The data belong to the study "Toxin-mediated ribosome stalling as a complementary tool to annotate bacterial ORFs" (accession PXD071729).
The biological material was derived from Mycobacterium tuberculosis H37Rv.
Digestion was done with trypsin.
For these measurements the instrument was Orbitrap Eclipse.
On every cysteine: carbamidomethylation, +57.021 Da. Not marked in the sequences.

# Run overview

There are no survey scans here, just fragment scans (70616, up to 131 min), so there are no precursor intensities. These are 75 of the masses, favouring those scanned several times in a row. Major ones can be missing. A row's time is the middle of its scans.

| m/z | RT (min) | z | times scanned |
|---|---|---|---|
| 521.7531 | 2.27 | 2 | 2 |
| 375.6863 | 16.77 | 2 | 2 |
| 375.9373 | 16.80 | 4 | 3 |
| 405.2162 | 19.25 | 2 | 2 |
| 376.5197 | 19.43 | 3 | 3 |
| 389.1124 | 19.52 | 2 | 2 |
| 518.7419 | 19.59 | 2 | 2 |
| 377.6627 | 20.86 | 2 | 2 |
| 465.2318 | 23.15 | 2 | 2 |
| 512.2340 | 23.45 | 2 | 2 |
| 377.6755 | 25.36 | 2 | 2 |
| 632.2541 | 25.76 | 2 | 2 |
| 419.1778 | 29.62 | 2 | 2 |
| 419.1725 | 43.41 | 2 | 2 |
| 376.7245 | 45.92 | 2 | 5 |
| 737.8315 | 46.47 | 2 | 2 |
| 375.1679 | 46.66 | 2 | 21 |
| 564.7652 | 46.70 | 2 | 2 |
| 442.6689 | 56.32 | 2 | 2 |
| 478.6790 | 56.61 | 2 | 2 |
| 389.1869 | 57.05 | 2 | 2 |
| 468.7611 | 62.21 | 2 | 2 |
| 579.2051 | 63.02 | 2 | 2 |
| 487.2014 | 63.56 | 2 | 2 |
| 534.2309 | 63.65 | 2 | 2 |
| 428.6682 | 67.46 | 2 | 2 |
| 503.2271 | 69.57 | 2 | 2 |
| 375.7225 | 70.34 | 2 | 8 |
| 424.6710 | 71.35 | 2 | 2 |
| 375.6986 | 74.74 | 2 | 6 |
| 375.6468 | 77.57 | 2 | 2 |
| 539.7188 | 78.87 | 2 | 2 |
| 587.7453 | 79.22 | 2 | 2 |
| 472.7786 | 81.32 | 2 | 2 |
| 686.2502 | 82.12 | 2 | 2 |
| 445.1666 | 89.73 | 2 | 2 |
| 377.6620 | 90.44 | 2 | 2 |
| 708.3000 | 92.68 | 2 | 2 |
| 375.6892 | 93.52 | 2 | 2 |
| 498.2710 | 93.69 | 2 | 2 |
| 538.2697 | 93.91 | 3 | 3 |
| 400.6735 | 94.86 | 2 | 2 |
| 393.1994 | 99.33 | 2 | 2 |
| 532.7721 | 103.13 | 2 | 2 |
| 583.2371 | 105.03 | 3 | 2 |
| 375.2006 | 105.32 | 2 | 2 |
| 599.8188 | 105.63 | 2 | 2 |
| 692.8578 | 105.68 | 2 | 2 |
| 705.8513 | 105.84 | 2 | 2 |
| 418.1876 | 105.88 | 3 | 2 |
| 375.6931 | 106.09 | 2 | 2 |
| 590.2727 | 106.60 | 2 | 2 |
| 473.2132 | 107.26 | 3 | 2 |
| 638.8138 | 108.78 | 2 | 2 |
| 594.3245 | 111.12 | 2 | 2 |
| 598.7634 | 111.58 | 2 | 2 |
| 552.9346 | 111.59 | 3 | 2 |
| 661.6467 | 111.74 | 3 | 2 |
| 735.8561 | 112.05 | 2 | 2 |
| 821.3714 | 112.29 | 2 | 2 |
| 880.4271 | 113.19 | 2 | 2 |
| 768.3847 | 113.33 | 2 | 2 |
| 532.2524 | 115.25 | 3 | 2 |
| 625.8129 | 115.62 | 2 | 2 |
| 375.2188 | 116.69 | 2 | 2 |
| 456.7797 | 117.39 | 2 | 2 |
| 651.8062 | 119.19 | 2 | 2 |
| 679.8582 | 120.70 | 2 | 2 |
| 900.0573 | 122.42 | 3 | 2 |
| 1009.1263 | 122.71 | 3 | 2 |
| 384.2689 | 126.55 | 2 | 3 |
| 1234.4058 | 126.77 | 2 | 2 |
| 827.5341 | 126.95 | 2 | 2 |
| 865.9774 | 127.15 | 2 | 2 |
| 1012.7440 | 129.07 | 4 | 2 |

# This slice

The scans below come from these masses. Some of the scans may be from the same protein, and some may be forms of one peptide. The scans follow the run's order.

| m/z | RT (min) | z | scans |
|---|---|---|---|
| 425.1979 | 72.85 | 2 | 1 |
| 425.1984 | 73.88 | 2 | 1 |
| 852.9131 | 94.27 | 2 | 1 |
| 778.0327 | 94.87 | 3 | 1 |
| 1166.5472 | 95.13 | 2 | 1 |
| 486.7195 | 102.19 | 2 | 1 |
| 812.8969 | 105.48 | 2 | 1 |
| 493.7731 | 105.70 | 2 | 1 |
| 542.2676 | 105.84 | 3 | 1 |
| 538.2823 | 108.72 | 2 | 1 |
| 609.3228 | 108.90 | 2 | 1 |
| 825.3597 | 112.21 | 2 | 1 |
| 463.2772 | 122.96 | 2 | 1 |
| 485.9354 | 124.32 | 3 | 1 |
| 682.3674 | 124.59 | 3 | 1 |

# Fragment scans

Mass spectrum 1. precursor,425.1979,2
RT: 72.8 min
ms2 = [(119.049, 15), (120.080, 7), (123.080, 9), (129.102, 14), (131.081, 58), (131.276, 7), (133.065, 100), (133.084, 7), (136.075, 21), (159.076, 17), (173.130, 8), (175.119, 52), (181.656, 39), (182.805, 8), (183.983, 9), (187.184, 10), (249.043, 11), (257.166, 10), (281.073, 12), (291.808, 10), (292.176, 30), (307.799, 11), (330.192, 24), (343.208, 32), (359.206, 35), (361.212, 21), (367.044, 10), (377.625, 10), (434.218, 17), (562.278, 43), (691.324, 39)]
Identified fragments:
ion	m/z
y1 +R	175.119
y3 +CV	434.218
y5 +GA	562.278
y6 +E	691.324
b2 +SA	159.076
a2	131.081
Likeliest peptide: SAEGACVR [0.95]
From: Uncharacterized protein Rv2557 (Rv2557, P9WLA5)

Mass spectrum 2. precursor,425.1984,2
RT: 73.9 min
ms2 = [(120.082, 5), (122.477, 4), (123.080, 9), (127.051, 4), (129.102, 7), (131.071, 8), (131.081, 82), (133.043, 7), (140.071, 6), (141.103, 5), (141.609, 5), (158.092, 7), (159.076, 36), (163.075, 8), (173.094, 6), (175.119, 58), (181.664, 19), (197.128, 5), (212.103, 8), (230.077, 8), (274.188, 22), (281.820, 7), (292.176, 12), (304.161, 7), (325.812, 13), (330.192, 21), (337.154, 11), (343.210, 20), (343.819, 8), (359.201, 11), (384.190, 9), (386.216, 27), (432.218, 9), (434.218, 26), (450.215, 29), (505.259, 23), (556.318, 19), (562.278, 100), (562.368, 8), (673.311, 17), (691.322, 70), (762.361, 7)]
The same precursor as scan 1. Shared peaks include scan 1's b2, y1, y3, y5 and y6.
Identified fragments:
ion	m/z
y1 +R	175.119
y2 +V	274.188
y3 +C	434.218
y4 +A	505.259
y5 +G	562.278
y6 +E	691.322
y7 +A	762.361
b2 +SA	159.076
y1-NH3	158.092
y6-H2O	673.311
y6-H2O^2	337.154
a2	131.081
imm(C(cam))	133.043
Likeliest peptide: SAEGACVR [0.99]
From: Uncharacterized protein Rv2557 (Rv2557, P9WLA5)

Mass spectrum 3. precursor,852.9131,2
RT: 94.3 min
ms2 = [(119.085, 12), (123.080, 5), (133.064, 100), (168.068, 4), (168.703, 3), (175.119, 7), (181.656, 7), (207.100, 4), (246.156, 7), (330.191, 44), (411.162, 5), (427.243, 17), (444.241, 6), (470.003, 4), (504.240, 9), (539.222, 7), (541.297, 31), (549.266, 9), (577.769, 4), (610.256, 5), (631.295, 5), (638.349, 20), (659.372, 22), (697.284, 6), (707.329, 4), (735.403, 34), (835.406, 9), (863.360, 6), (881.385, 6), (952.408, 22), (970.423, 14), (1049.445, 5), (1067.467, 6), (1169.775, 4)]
Identified fragments:
ion	m/z
y5	444.241
y6 +P	541.297
y7 +P	638.349
y8 +P	735.403
b4	411.162
b5 +Q	539.222
b6 +A	610.256
b7 +S	697.284
b10 +TTA	970.423
b11 +P	1067.467
b13^2 +PP	631.295
b9-H2O	881.385
b10-H2O	952.408
b11-H2O	1049.445
Likeliest peptide: SDAHQASTTAPPPPGLTG [0.90]
From: Putative S-adenosyl-L-methionine-dependent methyltransferase Rv0726c (Rv0726c, P9WFI7)

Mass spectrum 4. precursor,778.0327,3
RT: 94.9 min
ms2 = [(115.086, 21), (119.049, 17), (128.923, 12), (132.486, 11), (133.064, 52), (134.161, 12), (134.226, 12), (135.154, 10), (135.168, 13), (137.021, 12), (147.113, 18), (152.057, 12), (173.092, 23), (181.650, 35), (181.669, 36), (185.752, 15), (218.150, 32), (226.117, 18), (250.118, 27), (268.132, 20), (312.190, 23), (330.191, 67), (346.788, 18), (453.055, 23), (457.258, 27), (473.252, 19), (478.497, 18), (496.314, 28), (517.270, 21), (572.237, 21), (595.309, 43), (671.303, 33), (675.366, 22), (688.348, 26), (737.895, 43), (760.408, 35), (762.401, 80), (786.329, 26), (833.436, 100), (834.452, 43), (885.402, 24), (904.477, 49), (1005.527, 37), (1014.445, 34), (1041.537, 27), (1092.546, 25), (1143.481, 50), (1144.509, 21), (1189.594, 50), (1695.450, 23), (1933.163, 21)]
Identified fragments:
ion	m/z
y1 +K	147.113
y2 +A	218.150
y7	675.366
y8 +S	762.401
y9 +A	833.436
y10 +A	904.477
y11 +T	1005.527
y12 +S	1092.546
y13 +P	1189.594
y13^2	595.309
b7	572.237
b8 +V	671.303
b9 +D	786.329
b10 +V	885.402
b11 +E	1014.445
b12 +E	1143.481
a2	115.086
internal-TA	173.092
Likeliest peptide: AAGADADVDVEEPSTAASEATGVAK [0.99]
From: Protein translocase subunit SecE (secE, P9WGN7)

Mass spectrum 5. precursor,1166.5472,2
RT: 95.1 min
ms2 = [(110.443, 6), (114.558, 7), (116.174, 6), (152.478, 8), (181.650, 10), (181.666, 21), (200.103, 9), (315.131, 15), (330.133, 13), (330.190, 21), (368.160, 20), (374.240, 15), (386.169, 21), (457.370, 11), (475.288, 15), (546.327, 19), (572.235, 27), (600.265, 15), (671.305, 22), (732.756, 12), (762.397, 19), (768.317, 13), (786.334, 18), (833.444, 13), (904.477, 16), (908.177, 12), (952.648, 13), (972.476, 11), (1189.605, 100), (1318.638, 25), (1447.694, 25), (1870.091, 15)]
Same neutral mass as scan 4, at another charge and at about the same time. The peaks in common include that scan's b7, b8, b9, y8, y9, y10 and y13.
Identified fragments:
ion	m/z
y4	374.240
y5 +T	475.288
y6 +A	546.327
y8 +SE	762.397
y9 +A	833.444
y10 +A	904.477
y13 +PST	1189.605
y14 +E	1318.638
y15 +E	1447.694
b3 +AAG	200.103
b5 +AD	386.169
b7 +AD	572.235
b8 +V	671.305
b9 +D	786.334
b5-H2O	368.160
b9-H2O	768.317
internal-AGAD	315.131
internal-DVD	330.133
Likeliest peptide: AAGADADVDVEEPSTAASEATGVAK [0.99]
From: Protein translocase subunit SecE (secE, P9WGN7)

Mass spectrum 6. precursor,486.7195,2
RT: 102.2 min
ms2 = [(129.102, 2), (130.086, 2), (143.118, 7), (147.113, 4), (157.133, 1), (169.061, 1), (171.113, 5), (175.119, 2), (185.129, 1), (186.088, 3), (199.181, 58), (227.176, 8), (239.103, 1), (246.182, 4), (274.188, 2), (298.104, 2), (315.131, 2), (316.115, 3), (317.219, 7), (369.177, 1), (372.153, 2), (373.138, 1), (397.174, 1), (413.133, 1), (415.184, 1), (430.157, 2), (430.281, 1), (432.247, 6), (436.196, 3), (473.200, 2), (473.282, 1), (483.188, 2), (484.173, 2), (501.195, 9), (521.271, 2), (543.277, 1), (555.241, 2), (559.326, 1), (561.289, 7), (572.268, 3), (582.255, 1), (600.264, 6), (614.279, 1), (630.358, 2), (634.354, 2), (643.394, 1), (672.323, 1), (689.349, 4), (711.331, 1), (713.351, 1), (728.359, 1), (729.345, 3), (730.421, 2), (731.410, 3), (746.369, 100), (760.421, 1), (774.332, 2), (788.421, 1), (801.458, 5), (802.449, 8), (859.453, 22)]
Identified fragments:
ion	m/z
y1 +K	147.113
y4 +FYD	572.268
y6 +DS	774.332
y7^2 +P	436.196
y1-H2O	129.102
y1-NH3	130.086
y4-NH3	555.241
a2	171.113
Likeliest peptide: TPDSFYDK [0.90]
From: Inactive dihydropteroate synthase 2 (folP2, P9WNC9)
Likely also present: IIGQEDAVK/2 at m/z 486.77, with b2 227.176, y2 246.182, y3 317.219, y4 432.247, y5 561.289, y6 689.349, y7 746.369, y8 859.453

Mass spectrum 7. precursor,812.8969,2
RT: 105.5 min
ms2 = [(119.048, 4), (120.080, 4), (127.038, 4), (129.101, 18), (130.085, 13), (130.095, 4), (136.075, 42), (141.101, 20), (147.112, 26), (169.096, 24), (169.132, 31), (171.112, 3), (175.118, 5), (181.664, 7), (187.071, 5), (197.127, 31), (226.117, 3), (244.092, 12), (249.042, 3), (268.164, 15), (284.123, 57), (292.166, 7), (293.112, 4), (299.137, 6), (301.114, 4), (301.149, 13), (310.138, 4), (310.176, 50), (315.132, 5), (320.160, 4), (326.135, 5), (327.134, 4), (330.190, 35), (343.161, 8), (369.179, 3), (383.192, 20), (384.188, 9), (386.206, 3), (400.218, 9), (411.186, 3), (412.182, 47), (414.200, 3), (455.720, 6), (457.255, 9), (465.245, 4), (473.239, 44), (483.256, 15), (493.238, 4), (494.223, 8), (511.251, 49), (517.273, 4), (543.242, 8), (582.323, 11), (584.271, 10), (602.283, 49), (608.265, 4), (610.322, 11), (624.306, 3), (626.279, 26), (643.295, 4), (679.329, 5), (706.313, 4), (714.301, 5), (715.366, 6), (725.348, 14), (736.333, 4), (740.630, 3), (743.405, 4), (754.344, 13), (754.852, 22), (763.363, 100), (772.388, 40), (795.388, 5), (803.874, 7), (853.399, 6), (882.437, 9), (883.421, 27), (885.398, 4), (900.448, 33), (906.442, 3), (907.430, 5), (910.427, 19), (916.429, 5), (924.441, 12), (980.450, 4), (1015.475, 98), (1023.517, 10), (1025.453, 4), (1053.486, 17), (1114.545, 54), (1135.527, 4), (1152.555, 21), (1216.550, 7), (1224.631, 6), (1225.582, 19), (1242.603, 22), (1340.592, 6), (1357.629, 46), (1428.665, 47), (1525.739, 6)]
Identified fragments:
ion	m/z
y1 +K	147.112
y2 +Y	310.176
y3 +Y	473.239
y4 +E	602.283
y5 +I	715.366
y6 +G	772.388
y7 +Q	900.448
y8 +D	1015.475
y9 +V	1114.545
y10 +Q	1242.603
y11 +D	1357.629
y12 +A	1428.665
y13^2 +P	763.363
b2 +VP	197.127
b3 +A	268.164
b4 +D	383.192
b5 +Q	511.251
b6 +V	610.322
b7 +D	725.348
b8 +Q	853.399
b9 +G	910.427
b10 +I	1023.517
b11 +E	1152.555
y1-H2O	129.101
y1-NH3	130.085
y2-H2O	292.166
y4-H2O	584.271
y7-H2O	882.437
y7-NH3	883.421
y10-NH3	1225.582
y11-NH3	1340.592
y13-NH3^2	754.852
b5-H2O	493.238
b5-NH3	494.223
b11-NH3	1135.527
a2	169.132
a5	483.256
a6	582.323
internal-PA-CO	141.101
internal-PA	169.096
internal-GI	171.112
internal-AD	187.071
internal-DQ	244.092
internal-PAD	284.123
internal-EY	293.112
internal-YY-CO	299.137
internal-DQG	301.114
internal-ADQ	315.132
internal-YY	327.134
internal-DQV	343.161
internal-PADQ	412.182
internal-ADQV	414.200
internal-PADQVD	626.279
imm(Y)	136.075
Likeliest peptide: VPADQVDQGIEYYK [0.99]
From: Uncharacterized protein Rv2557 (Rv2557, P9WLA5)

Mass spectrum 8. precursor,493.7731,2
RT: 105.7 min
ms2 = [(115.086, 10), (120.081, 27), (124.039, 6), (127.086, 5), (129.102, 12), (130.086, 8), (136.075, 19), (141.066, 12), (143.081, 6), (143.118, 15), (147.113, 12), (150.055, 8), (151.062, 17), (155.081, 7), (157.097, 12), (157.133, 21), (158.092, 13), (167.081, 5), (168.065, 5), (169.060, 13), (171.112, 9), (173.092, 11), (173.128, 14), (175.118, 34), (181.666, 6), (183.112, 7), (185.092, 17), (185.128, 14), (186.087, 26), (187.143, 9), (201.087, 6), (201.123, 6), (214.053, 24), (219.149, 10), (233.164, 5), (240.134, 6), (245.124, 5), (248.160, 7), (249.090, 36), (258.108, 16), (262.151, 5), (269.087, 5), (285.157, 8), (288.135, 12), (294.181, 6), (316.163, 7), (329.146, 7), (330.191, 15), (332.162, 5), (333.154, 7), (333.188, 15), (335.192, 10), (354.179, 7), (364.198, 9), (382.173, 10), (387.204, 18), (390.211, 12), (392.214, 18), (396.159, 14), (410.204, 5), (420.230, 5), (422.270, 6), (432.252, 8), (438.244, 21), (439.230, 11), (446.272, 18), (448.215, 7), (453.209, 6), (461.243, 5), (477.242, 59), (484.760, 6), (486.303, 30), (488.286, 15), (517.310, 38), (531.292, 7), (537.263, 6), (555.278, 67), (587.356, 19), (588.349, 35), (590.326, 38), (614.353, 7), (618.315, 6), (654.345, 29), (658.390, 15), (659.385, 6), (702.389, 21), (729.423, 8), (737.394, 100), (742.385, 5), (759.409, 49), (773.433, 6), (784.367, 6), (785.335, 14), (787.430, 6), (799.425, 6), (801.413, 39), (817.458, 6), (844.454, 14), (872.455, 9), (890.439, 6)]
Identified fragments:
ion	m/z
y1 +R	175.118
y2 +S	262.151
y3 +A	333.188
y4 +L	446.272
y5 +A	517.310
y6 +A	588.349
y7 +N	702.389
y8 +G	759.409
b4	285.157
y1-NH3	158.092
y2-NH3	245.124
y3-NH3	316.163
y8-NH3	742.385
b5-NH3	382.173
b6-NH3	453.209
Likeliest peptide: GGLGNAALASR [0.99]
From: GTPase Obg (obg, P9WMT1)
Likely also present: ANFVYGSTK/2 at m/z 493.75, with y1 147.113, b2 186.087, y2 248.160, b3 333.154, y3 335.192, y4 392.214, y5 555.278, y6 654.345, y7 801.413

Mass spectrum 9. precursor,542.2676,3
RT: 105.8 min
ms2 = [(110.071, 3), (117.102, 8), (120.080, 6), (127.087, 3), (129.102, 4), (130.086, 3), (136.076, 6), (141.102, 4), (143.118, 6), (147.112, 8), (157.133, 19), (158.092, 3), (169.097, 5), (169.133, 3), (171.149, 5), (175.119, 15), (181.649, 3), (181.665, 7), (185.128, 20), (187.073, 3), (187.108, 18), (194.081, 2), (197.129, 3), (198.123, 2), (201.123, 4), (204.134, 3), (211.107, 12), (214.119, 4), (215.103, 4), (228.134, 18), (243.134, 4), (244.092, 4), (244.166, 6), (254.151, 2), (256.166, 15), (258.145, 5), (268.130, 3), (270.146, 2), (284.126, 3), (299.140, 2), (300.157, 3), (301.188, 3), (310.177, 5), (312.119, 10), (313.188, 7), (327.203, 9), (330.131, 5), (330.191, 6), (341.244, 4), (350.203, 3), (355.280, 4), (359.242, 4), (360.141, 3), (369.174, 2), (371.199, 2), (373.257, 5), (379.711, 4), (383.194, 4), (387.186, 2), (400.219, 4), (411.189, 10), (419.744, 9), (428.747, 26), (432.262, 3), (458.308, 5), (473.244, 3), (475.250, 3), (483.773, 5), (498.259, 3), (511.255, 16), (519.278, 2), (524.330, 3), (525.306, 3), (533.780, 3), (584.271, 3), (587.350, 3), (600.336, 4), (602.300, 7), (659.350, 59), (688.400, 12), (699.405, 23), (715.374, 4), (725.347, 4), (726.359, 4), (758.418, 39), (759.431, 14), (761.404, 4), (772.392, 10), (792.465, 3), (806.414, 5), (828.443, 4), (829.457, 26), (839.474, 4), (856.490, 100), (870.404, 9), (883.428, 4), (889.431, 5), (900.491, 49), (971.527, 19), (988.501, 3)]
The same neutral mass as scan 7, at another charge and at about the same time. Shared peaks include scan 7's b4, b5, b7, y1, y2, y3, y5 and y6.
Identified fragments:
ion	m/z
y1 +K	147.112
y2 +Y	310.177
y3 +Y	473.244
y5 +IE	715.374
y6 +G	772.392
b2 +VP	197.129
b4 +AD	383.194
b5 +Q	511.255
b7 +VD	725.347
y1-H2O	129.102
y1-NH3	130.086
y4-H2O	584.271
y7-NH3	883.428
a2	169.133
imm(Y)	136.076
Likeliest peptide: VPADQVDQGIEYYK [0.90]
From: Uncharacterized protein Rv2557 (Rv2557, P9WLA5)
Likely also present: IAAAVGNDVVR/2 at m/z 542.81, with y1 175.119, b2 185.128, b3 256.166, b4 327.203, y3 373.257, y6 659.350, y7 758.418, y8 829.457, y9 900.491, y10 971.527

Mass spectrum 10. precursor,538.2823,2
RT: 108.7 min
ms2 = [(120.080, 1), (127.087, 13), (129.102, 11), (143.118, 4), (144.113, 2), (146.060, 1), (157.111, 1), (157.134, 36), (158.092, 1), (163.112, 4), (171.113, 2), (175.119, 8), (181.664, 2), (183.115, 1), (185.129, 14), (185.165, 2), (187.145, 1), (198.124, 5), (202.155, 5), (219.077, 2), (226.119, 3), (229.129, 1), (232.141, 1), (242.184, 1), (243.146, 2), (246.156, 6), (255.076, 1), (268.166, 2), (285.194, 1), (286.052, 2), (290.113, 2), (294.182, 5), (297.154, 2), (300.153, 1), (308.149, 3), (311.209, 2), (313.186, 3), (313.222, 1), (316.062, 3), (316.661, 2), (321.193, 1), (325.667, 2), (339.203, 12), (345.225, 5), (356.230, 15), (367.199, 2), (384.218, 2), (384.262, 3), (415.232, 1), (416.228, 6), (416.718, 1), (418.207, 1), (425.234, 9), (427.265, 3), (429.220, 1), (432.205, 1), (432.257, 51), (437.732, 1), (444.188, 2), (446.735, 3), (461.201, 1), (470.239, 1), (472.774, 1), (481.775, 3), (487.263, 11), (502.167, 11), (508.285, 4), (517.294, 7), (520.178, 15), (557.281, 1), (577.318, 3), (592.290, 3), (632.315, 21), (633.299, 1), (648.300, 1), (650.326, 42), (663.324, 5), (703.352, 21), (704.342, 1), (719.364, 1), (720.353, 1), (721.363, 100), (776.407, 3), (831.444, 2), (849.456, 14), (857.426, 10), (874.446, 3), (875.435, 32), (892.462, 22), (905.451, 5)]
Identified fragments:
ion	m/z
y1 +R	175.119
y2 +G	232.141
y4 +TV	432.257
y5 +C	592.290
y6 +A	663.324
y7 +L	776.407
y8 +E	905.451
b2 +AV	171.113
b3 +E	300.153
y1-NH3	158.092
y4-NH3	415.232
a2	143.118
Likeliest peptide: AVELACTVGR [0.90]
From: Uncharacterized protein Rv2923c (Rv2923c, P9WL19)

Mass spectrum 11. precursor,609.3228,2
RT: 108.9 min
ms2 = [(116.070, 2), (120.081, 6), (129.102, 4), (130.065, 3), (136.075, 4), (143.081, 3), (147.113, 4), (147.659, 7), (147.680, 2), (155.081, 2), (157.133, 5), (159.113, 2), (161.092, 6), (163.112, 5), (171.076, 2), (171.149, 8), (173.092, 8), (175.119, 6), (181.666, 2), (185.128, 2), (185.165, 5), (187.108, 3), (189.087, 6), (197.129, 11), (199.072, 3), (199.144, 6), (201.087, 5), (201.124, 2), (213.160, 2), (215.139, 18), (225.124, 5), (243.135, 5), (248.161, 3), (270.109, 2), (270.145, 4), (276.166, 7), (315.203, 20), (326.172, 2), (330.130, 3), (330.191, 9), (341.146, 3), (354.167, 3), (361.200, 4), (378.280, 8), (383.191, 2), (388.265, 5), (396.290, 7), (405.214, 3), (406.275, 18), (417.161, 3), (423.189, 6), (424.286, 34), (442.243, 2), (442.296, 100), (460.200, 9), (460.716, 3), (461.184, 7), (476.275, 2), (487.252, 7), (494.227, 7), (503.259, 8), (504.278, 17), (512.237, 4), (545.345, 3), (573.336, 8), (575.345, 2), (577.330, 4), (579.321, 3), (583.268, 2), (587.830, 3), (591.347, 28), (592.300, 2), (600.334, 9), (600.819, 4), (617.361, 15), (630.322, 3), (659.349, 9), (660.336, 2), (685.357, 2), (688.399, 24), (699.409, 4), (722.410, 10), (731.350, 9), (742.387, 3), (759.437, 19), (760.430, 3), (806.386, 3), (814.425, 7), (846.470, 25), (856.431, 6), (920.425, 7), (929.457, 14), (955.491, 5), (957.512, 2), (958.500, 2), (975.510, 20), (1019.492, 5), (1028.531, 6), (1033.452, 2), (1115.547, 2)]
Identified fragments:
ion	m/z
y1 +R	175.119
y2 +T	276.166
y3 +E	405.214
y4 +V	504.278
y5 +I	617.361
y6 +A	688.399
y7 +A	759.437
y8 +S	846.470
y9 +E	975.510
b2 +EL	243.135
y4-NH3	487.252
y5-NH3	600.334
b2-H2O	225.124
b3-H2O	354.167
b5-H2O	512.237
b6-H2O	583.268
a2	215.139
Likeliest peptide: ELESAAIVETR [0.99]
From: HTH-type transcriptional regulator Rv1152 (Rv1152, O06550)
Likely also present: TSVDDVLGDPAK/2 at m/z 608.81, with y1 147.113, b2 189.087, y3 315.203, y7 699.409, y8 814.425, y9 929.457, y10 1028.531

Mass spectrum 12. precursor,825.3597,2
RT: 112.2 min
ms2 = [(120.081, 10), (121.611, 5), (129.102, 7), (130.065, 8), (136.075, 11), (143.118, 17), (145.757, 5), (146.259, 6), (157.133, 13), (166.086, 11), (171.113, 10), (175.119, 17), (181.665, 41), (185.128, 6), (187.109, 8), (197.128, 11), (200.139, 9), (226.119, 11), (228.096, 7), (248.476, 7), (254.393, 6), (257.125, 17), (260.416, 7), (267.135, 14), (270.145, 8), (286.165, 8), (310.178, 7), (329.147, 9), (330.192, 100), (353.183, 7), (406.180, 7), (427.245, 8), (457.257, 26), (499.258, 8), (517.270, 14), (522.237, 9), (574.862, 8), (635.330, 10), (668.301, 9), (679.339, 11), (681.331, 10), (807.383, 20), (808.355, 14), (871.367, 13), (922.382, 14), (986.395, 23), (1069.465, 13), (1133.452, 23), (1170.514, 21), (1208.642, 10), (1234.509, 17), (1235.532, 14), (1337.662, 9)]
Identified fragments:
ion	m/z
y1 +R	175.119
y4 +AM[Oxidation]E	522.237
y7 +SFD	871.367
y8 +D	986.395
y9 +F	1133.452
y10 +T	1234.509
b2 +AV	171.113
b6	517.270
y9-CH4SO	1069.465
y10-CH4SO	1170.514
b6-H2O	499.258
a2	143.118
imm(F)	120.081
Likeliest peptide: AVSSATFDSFDAM[Oxidation]ER [0.99]
From: Uncharacterized protein Rv2557 (Rv2557, P9WLA5)

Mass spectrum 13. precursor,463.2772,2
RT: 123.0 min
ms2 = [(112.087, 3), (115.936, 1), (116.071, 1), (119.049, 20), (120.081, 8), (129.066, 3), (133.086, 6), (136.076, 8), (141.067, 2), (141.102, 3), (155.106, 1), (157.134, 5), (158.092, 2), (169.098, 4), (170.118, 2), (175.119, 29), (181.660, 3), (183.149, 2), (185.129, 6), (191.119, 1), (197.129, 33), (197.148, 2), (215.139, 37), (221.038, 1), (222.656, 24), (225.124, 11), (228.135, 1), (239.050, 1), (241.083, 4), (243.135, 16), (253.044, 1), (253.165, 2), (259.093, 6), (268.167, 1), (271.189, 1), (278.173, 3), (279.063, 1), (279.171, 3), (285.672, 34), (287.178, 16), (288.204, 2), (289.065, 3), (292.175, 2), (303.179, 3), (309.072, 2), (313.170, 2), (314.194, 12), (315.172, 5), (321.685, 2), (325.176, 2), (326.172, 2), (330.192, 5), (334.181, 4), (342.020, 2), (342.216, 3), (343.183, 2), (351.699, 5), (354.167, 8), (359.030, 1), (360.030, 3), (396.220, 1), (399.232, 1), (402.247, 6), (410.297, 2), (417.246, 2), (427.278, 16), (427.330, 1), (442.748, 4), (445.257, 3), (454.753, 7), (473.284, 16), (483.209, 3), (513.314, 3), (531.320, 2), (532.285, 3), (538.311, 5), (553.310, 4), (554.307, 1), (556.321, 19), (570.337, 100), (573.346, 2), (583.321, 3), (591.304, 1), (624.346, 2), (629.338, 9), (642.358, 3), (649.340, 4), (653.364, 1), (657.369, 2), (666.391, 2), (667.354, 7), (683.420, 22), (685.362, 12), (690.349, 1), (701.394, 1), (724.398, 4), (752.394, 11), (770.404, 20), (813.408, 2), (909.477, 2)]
Identified fragments:
ion	m/z
y1 +R	175.119
y2 +Q	303.179
y3 +V	402.247
y4 +A	473.284
y5 +P	570.337
y5^2	285.672
y6 +L	683.420
y6^2	342.216
b2 +EI	243.135
y1-NH3	158.092
y5-NH3	553.310
y6-NH3	666.391
b2-H2O	225.124
a2	215.139
internal-PA-CO	141.102
internal-PA	169.098
internal-VQ	228.135
internal-PAV	268.167
imm(R-NH3)	112.087
Likeliest peptide: EILPAVQR [0.99]
From: ESX-3 secretion system protein EccD3 (eccD3, P9WNQ3)

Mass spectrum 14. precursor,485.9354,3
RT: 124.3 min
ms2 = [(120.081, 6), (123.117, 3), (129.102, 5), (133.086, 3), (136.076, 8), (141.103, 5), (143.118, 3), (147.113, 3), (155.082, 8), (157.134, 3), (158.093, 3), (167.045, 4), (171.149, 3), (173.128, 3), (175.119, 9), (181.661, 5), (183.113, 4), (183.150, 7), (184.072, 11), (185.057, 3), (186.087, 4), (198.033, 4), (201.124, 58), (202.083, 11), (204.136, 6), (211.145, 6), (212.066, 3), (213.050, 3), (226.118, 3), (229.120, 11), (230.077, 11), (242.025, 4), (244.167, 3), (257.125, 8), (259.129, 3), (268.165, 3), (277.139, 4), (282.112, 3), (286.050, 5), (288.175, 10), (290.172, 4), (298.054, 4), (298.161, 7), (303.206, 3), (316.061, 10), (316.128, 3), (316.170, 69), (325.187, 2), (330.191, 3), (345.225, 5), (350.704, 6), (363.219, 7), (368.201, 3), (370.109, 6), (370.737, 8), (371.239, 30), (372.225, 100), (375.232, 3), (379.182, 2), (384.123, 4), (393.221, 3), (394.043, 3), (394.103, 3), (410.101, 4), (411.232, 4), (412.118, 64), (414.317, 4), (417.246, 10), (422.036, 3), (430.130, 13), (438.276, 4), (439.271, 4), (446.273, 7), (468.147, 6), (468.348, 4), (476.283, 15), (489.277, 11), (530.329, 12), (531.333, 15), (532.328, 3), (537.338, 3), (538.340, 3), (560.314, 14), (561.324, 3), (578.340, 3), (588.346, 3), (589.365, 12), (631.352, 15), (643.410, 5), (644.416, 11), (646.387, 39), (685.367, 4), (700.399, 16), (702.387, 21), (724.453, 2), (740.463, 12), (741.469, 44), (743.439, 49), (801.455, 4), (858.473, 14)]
Identified fragments:
ion	m/z
y1 +R	175.119
y3 +VA	345.225
y4 +T	446.273
y5 +N	560.314
y6 +A	631.352
y7 +A	702.387
y8 +V	801.455
y9 +G	858.473
b2 +DL	229.120
y1-NH3	158.093
y7-NH3	685.367
a2	201.124
Likeliest peptide: DLAGQLGVAANTVAR [0.99]
From: HTH-type transcriptional regulator Rv1152 (Rv1152, O06550)
Likely also present: NDPLLNVGK/2 at m/z 485.27, with y1 147.113, y2 204.136, b2 230.077, y4 417.246, y5 530.329, y6 643.410, y7 740.463

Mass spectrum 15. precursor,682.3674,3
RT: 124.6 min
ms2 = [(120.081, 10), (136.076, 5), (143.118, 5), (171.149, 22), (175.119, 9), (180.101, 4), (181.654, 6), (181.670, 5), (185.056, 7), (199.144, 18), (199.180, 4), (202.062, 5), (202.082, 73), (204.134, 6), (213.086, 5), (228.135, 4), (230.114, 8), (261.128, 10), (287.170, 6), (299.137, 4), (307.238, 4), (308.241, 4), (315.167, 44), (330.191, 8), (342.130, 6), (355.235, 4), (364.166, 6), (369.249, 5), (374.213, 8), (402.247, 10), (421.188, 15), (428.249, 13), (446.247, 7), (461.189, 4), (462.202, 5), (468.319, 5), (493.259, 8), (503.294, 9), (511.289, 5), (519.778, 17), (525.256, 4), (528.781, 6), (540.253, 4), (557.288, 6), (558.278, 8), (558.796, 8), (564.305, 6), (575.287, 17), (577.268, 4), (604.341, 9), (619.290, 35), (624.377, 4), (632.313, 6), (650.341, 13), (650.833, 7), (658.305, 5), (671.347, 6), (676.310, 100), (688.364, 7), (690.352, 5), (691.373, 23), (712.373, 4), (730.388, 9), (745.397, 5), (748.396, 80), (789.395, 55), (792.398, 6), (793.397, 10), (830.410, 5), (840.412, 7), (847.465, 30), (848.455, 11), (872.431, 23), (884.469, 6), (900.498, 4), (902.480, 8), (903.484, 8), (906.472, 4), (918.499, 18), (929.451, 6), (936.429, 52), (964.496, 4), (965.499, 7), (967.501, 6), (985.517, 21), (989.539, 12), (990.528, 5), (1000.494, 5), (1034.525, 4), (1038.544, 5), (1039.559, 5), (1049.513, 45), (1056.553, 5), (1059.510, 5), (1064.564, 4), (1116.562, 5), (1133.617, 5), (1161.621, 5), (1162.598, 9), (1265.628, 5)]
Identified fragments:
ion	m/z
y1 +R	175.119
y4 +GAV	402.247
y5 +T	503.294
y6 +T	604.341
y7 +S	691.373
y8 +G	748.396
y9 +V	847.465
y10 +A	918.499
y11 +A	989.539
y13 +TA	1161.621
y17^2	789.395
b2 +VV	199.144
b4 +VG	355.235
b5 +L	468.319
b9	884.469
b10 +T	985.517
b11 +A	1056.553
y8-H2O	730.388
y10-H2O	900.498
b10-H2O	967.501
b11-H2O	1038.544
a2	171.149
internal-AVG	228.135
internal-TGA	230.114
internal-VVGL	369.249
Likeliest peptide: VVVGLSAEETAAAVGSTTGAVR [0.99]
From: ECF RNA polymerase sigma factor SigD (sigD, P9WGG9)
Likely also present: SNILM[Oxidation]LGPTGCGK/2 at m/z 682.34, with b2 202.082, y2 204.134, b3 315.167, y3 364.166, y4 421.188, b4 428.249, b5 575.287, y6 619.290, y7 676.310, b7 745.397, y9 936.429, y10 1049.513, y11 1162.598

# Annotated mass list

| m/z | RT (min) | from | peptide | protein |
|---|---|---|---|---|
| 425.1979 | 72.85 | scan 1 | SAEGACVR | Rv2557 |
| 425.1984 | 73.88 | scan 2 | SAEGACVR | Rv2557 |
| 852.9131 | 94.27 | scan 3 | SDAHQASTTAPPPPGLTG | Rv0726c |
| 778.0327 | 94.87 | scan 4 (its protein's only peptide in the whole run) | AAGADADVDVEEPSTAASEATGVAK | secE (rests on one peptide) |
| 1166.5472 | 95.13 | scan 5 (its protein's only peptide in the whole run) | AAGADADVDVEEPSTAASEATGVAK | secE (rests on one peptide) |
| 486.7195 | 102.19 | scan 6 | TPDSFYDK | folP2 |
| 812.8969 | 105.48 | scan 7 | VPADQVDQGIEYYK | Rv2557 |
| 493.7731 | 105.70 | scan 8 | GGLGNAALASR | obg |
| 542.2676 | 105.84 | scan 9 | VPADQVDQGIEYYK | Rv2557 |
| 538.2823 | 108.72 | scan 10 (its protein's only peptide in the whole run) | AVELACTVGR | Rv2923c (rests on one peptide) |
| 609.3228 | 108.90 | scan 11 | ELESAAIVETR | Rv1152 |
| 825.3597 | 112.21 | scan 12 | AVSSATFDSFDAM[Oxidation]ER | Rv2557 |
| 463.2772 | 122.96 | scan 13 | EILPAVQR | eccD3 |
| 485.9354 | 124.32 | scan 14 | DLAGQLGVAANTVAR | Rv1152 |
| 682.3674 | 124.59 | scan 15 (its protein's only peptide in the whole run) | VVVGLSAEETAAAVGSTTGAVR | sigD (rests on one peptide) |

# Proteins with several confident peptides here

- Scans 1, 2, 7, 9 and 12: 3 peptides of Uncharacterized protein Rv2557 (Rv2557, P9WLA5). These scans cover residues 118-125, 131-144 and 171-185 of its 224 residues.
- Scans 11 and 14: 2 peptides of HTH-type transcriptional regulator Rv1152 (Rv1152, O06550). These scans cover residues 45-59 and 63-73 of its 121 residues.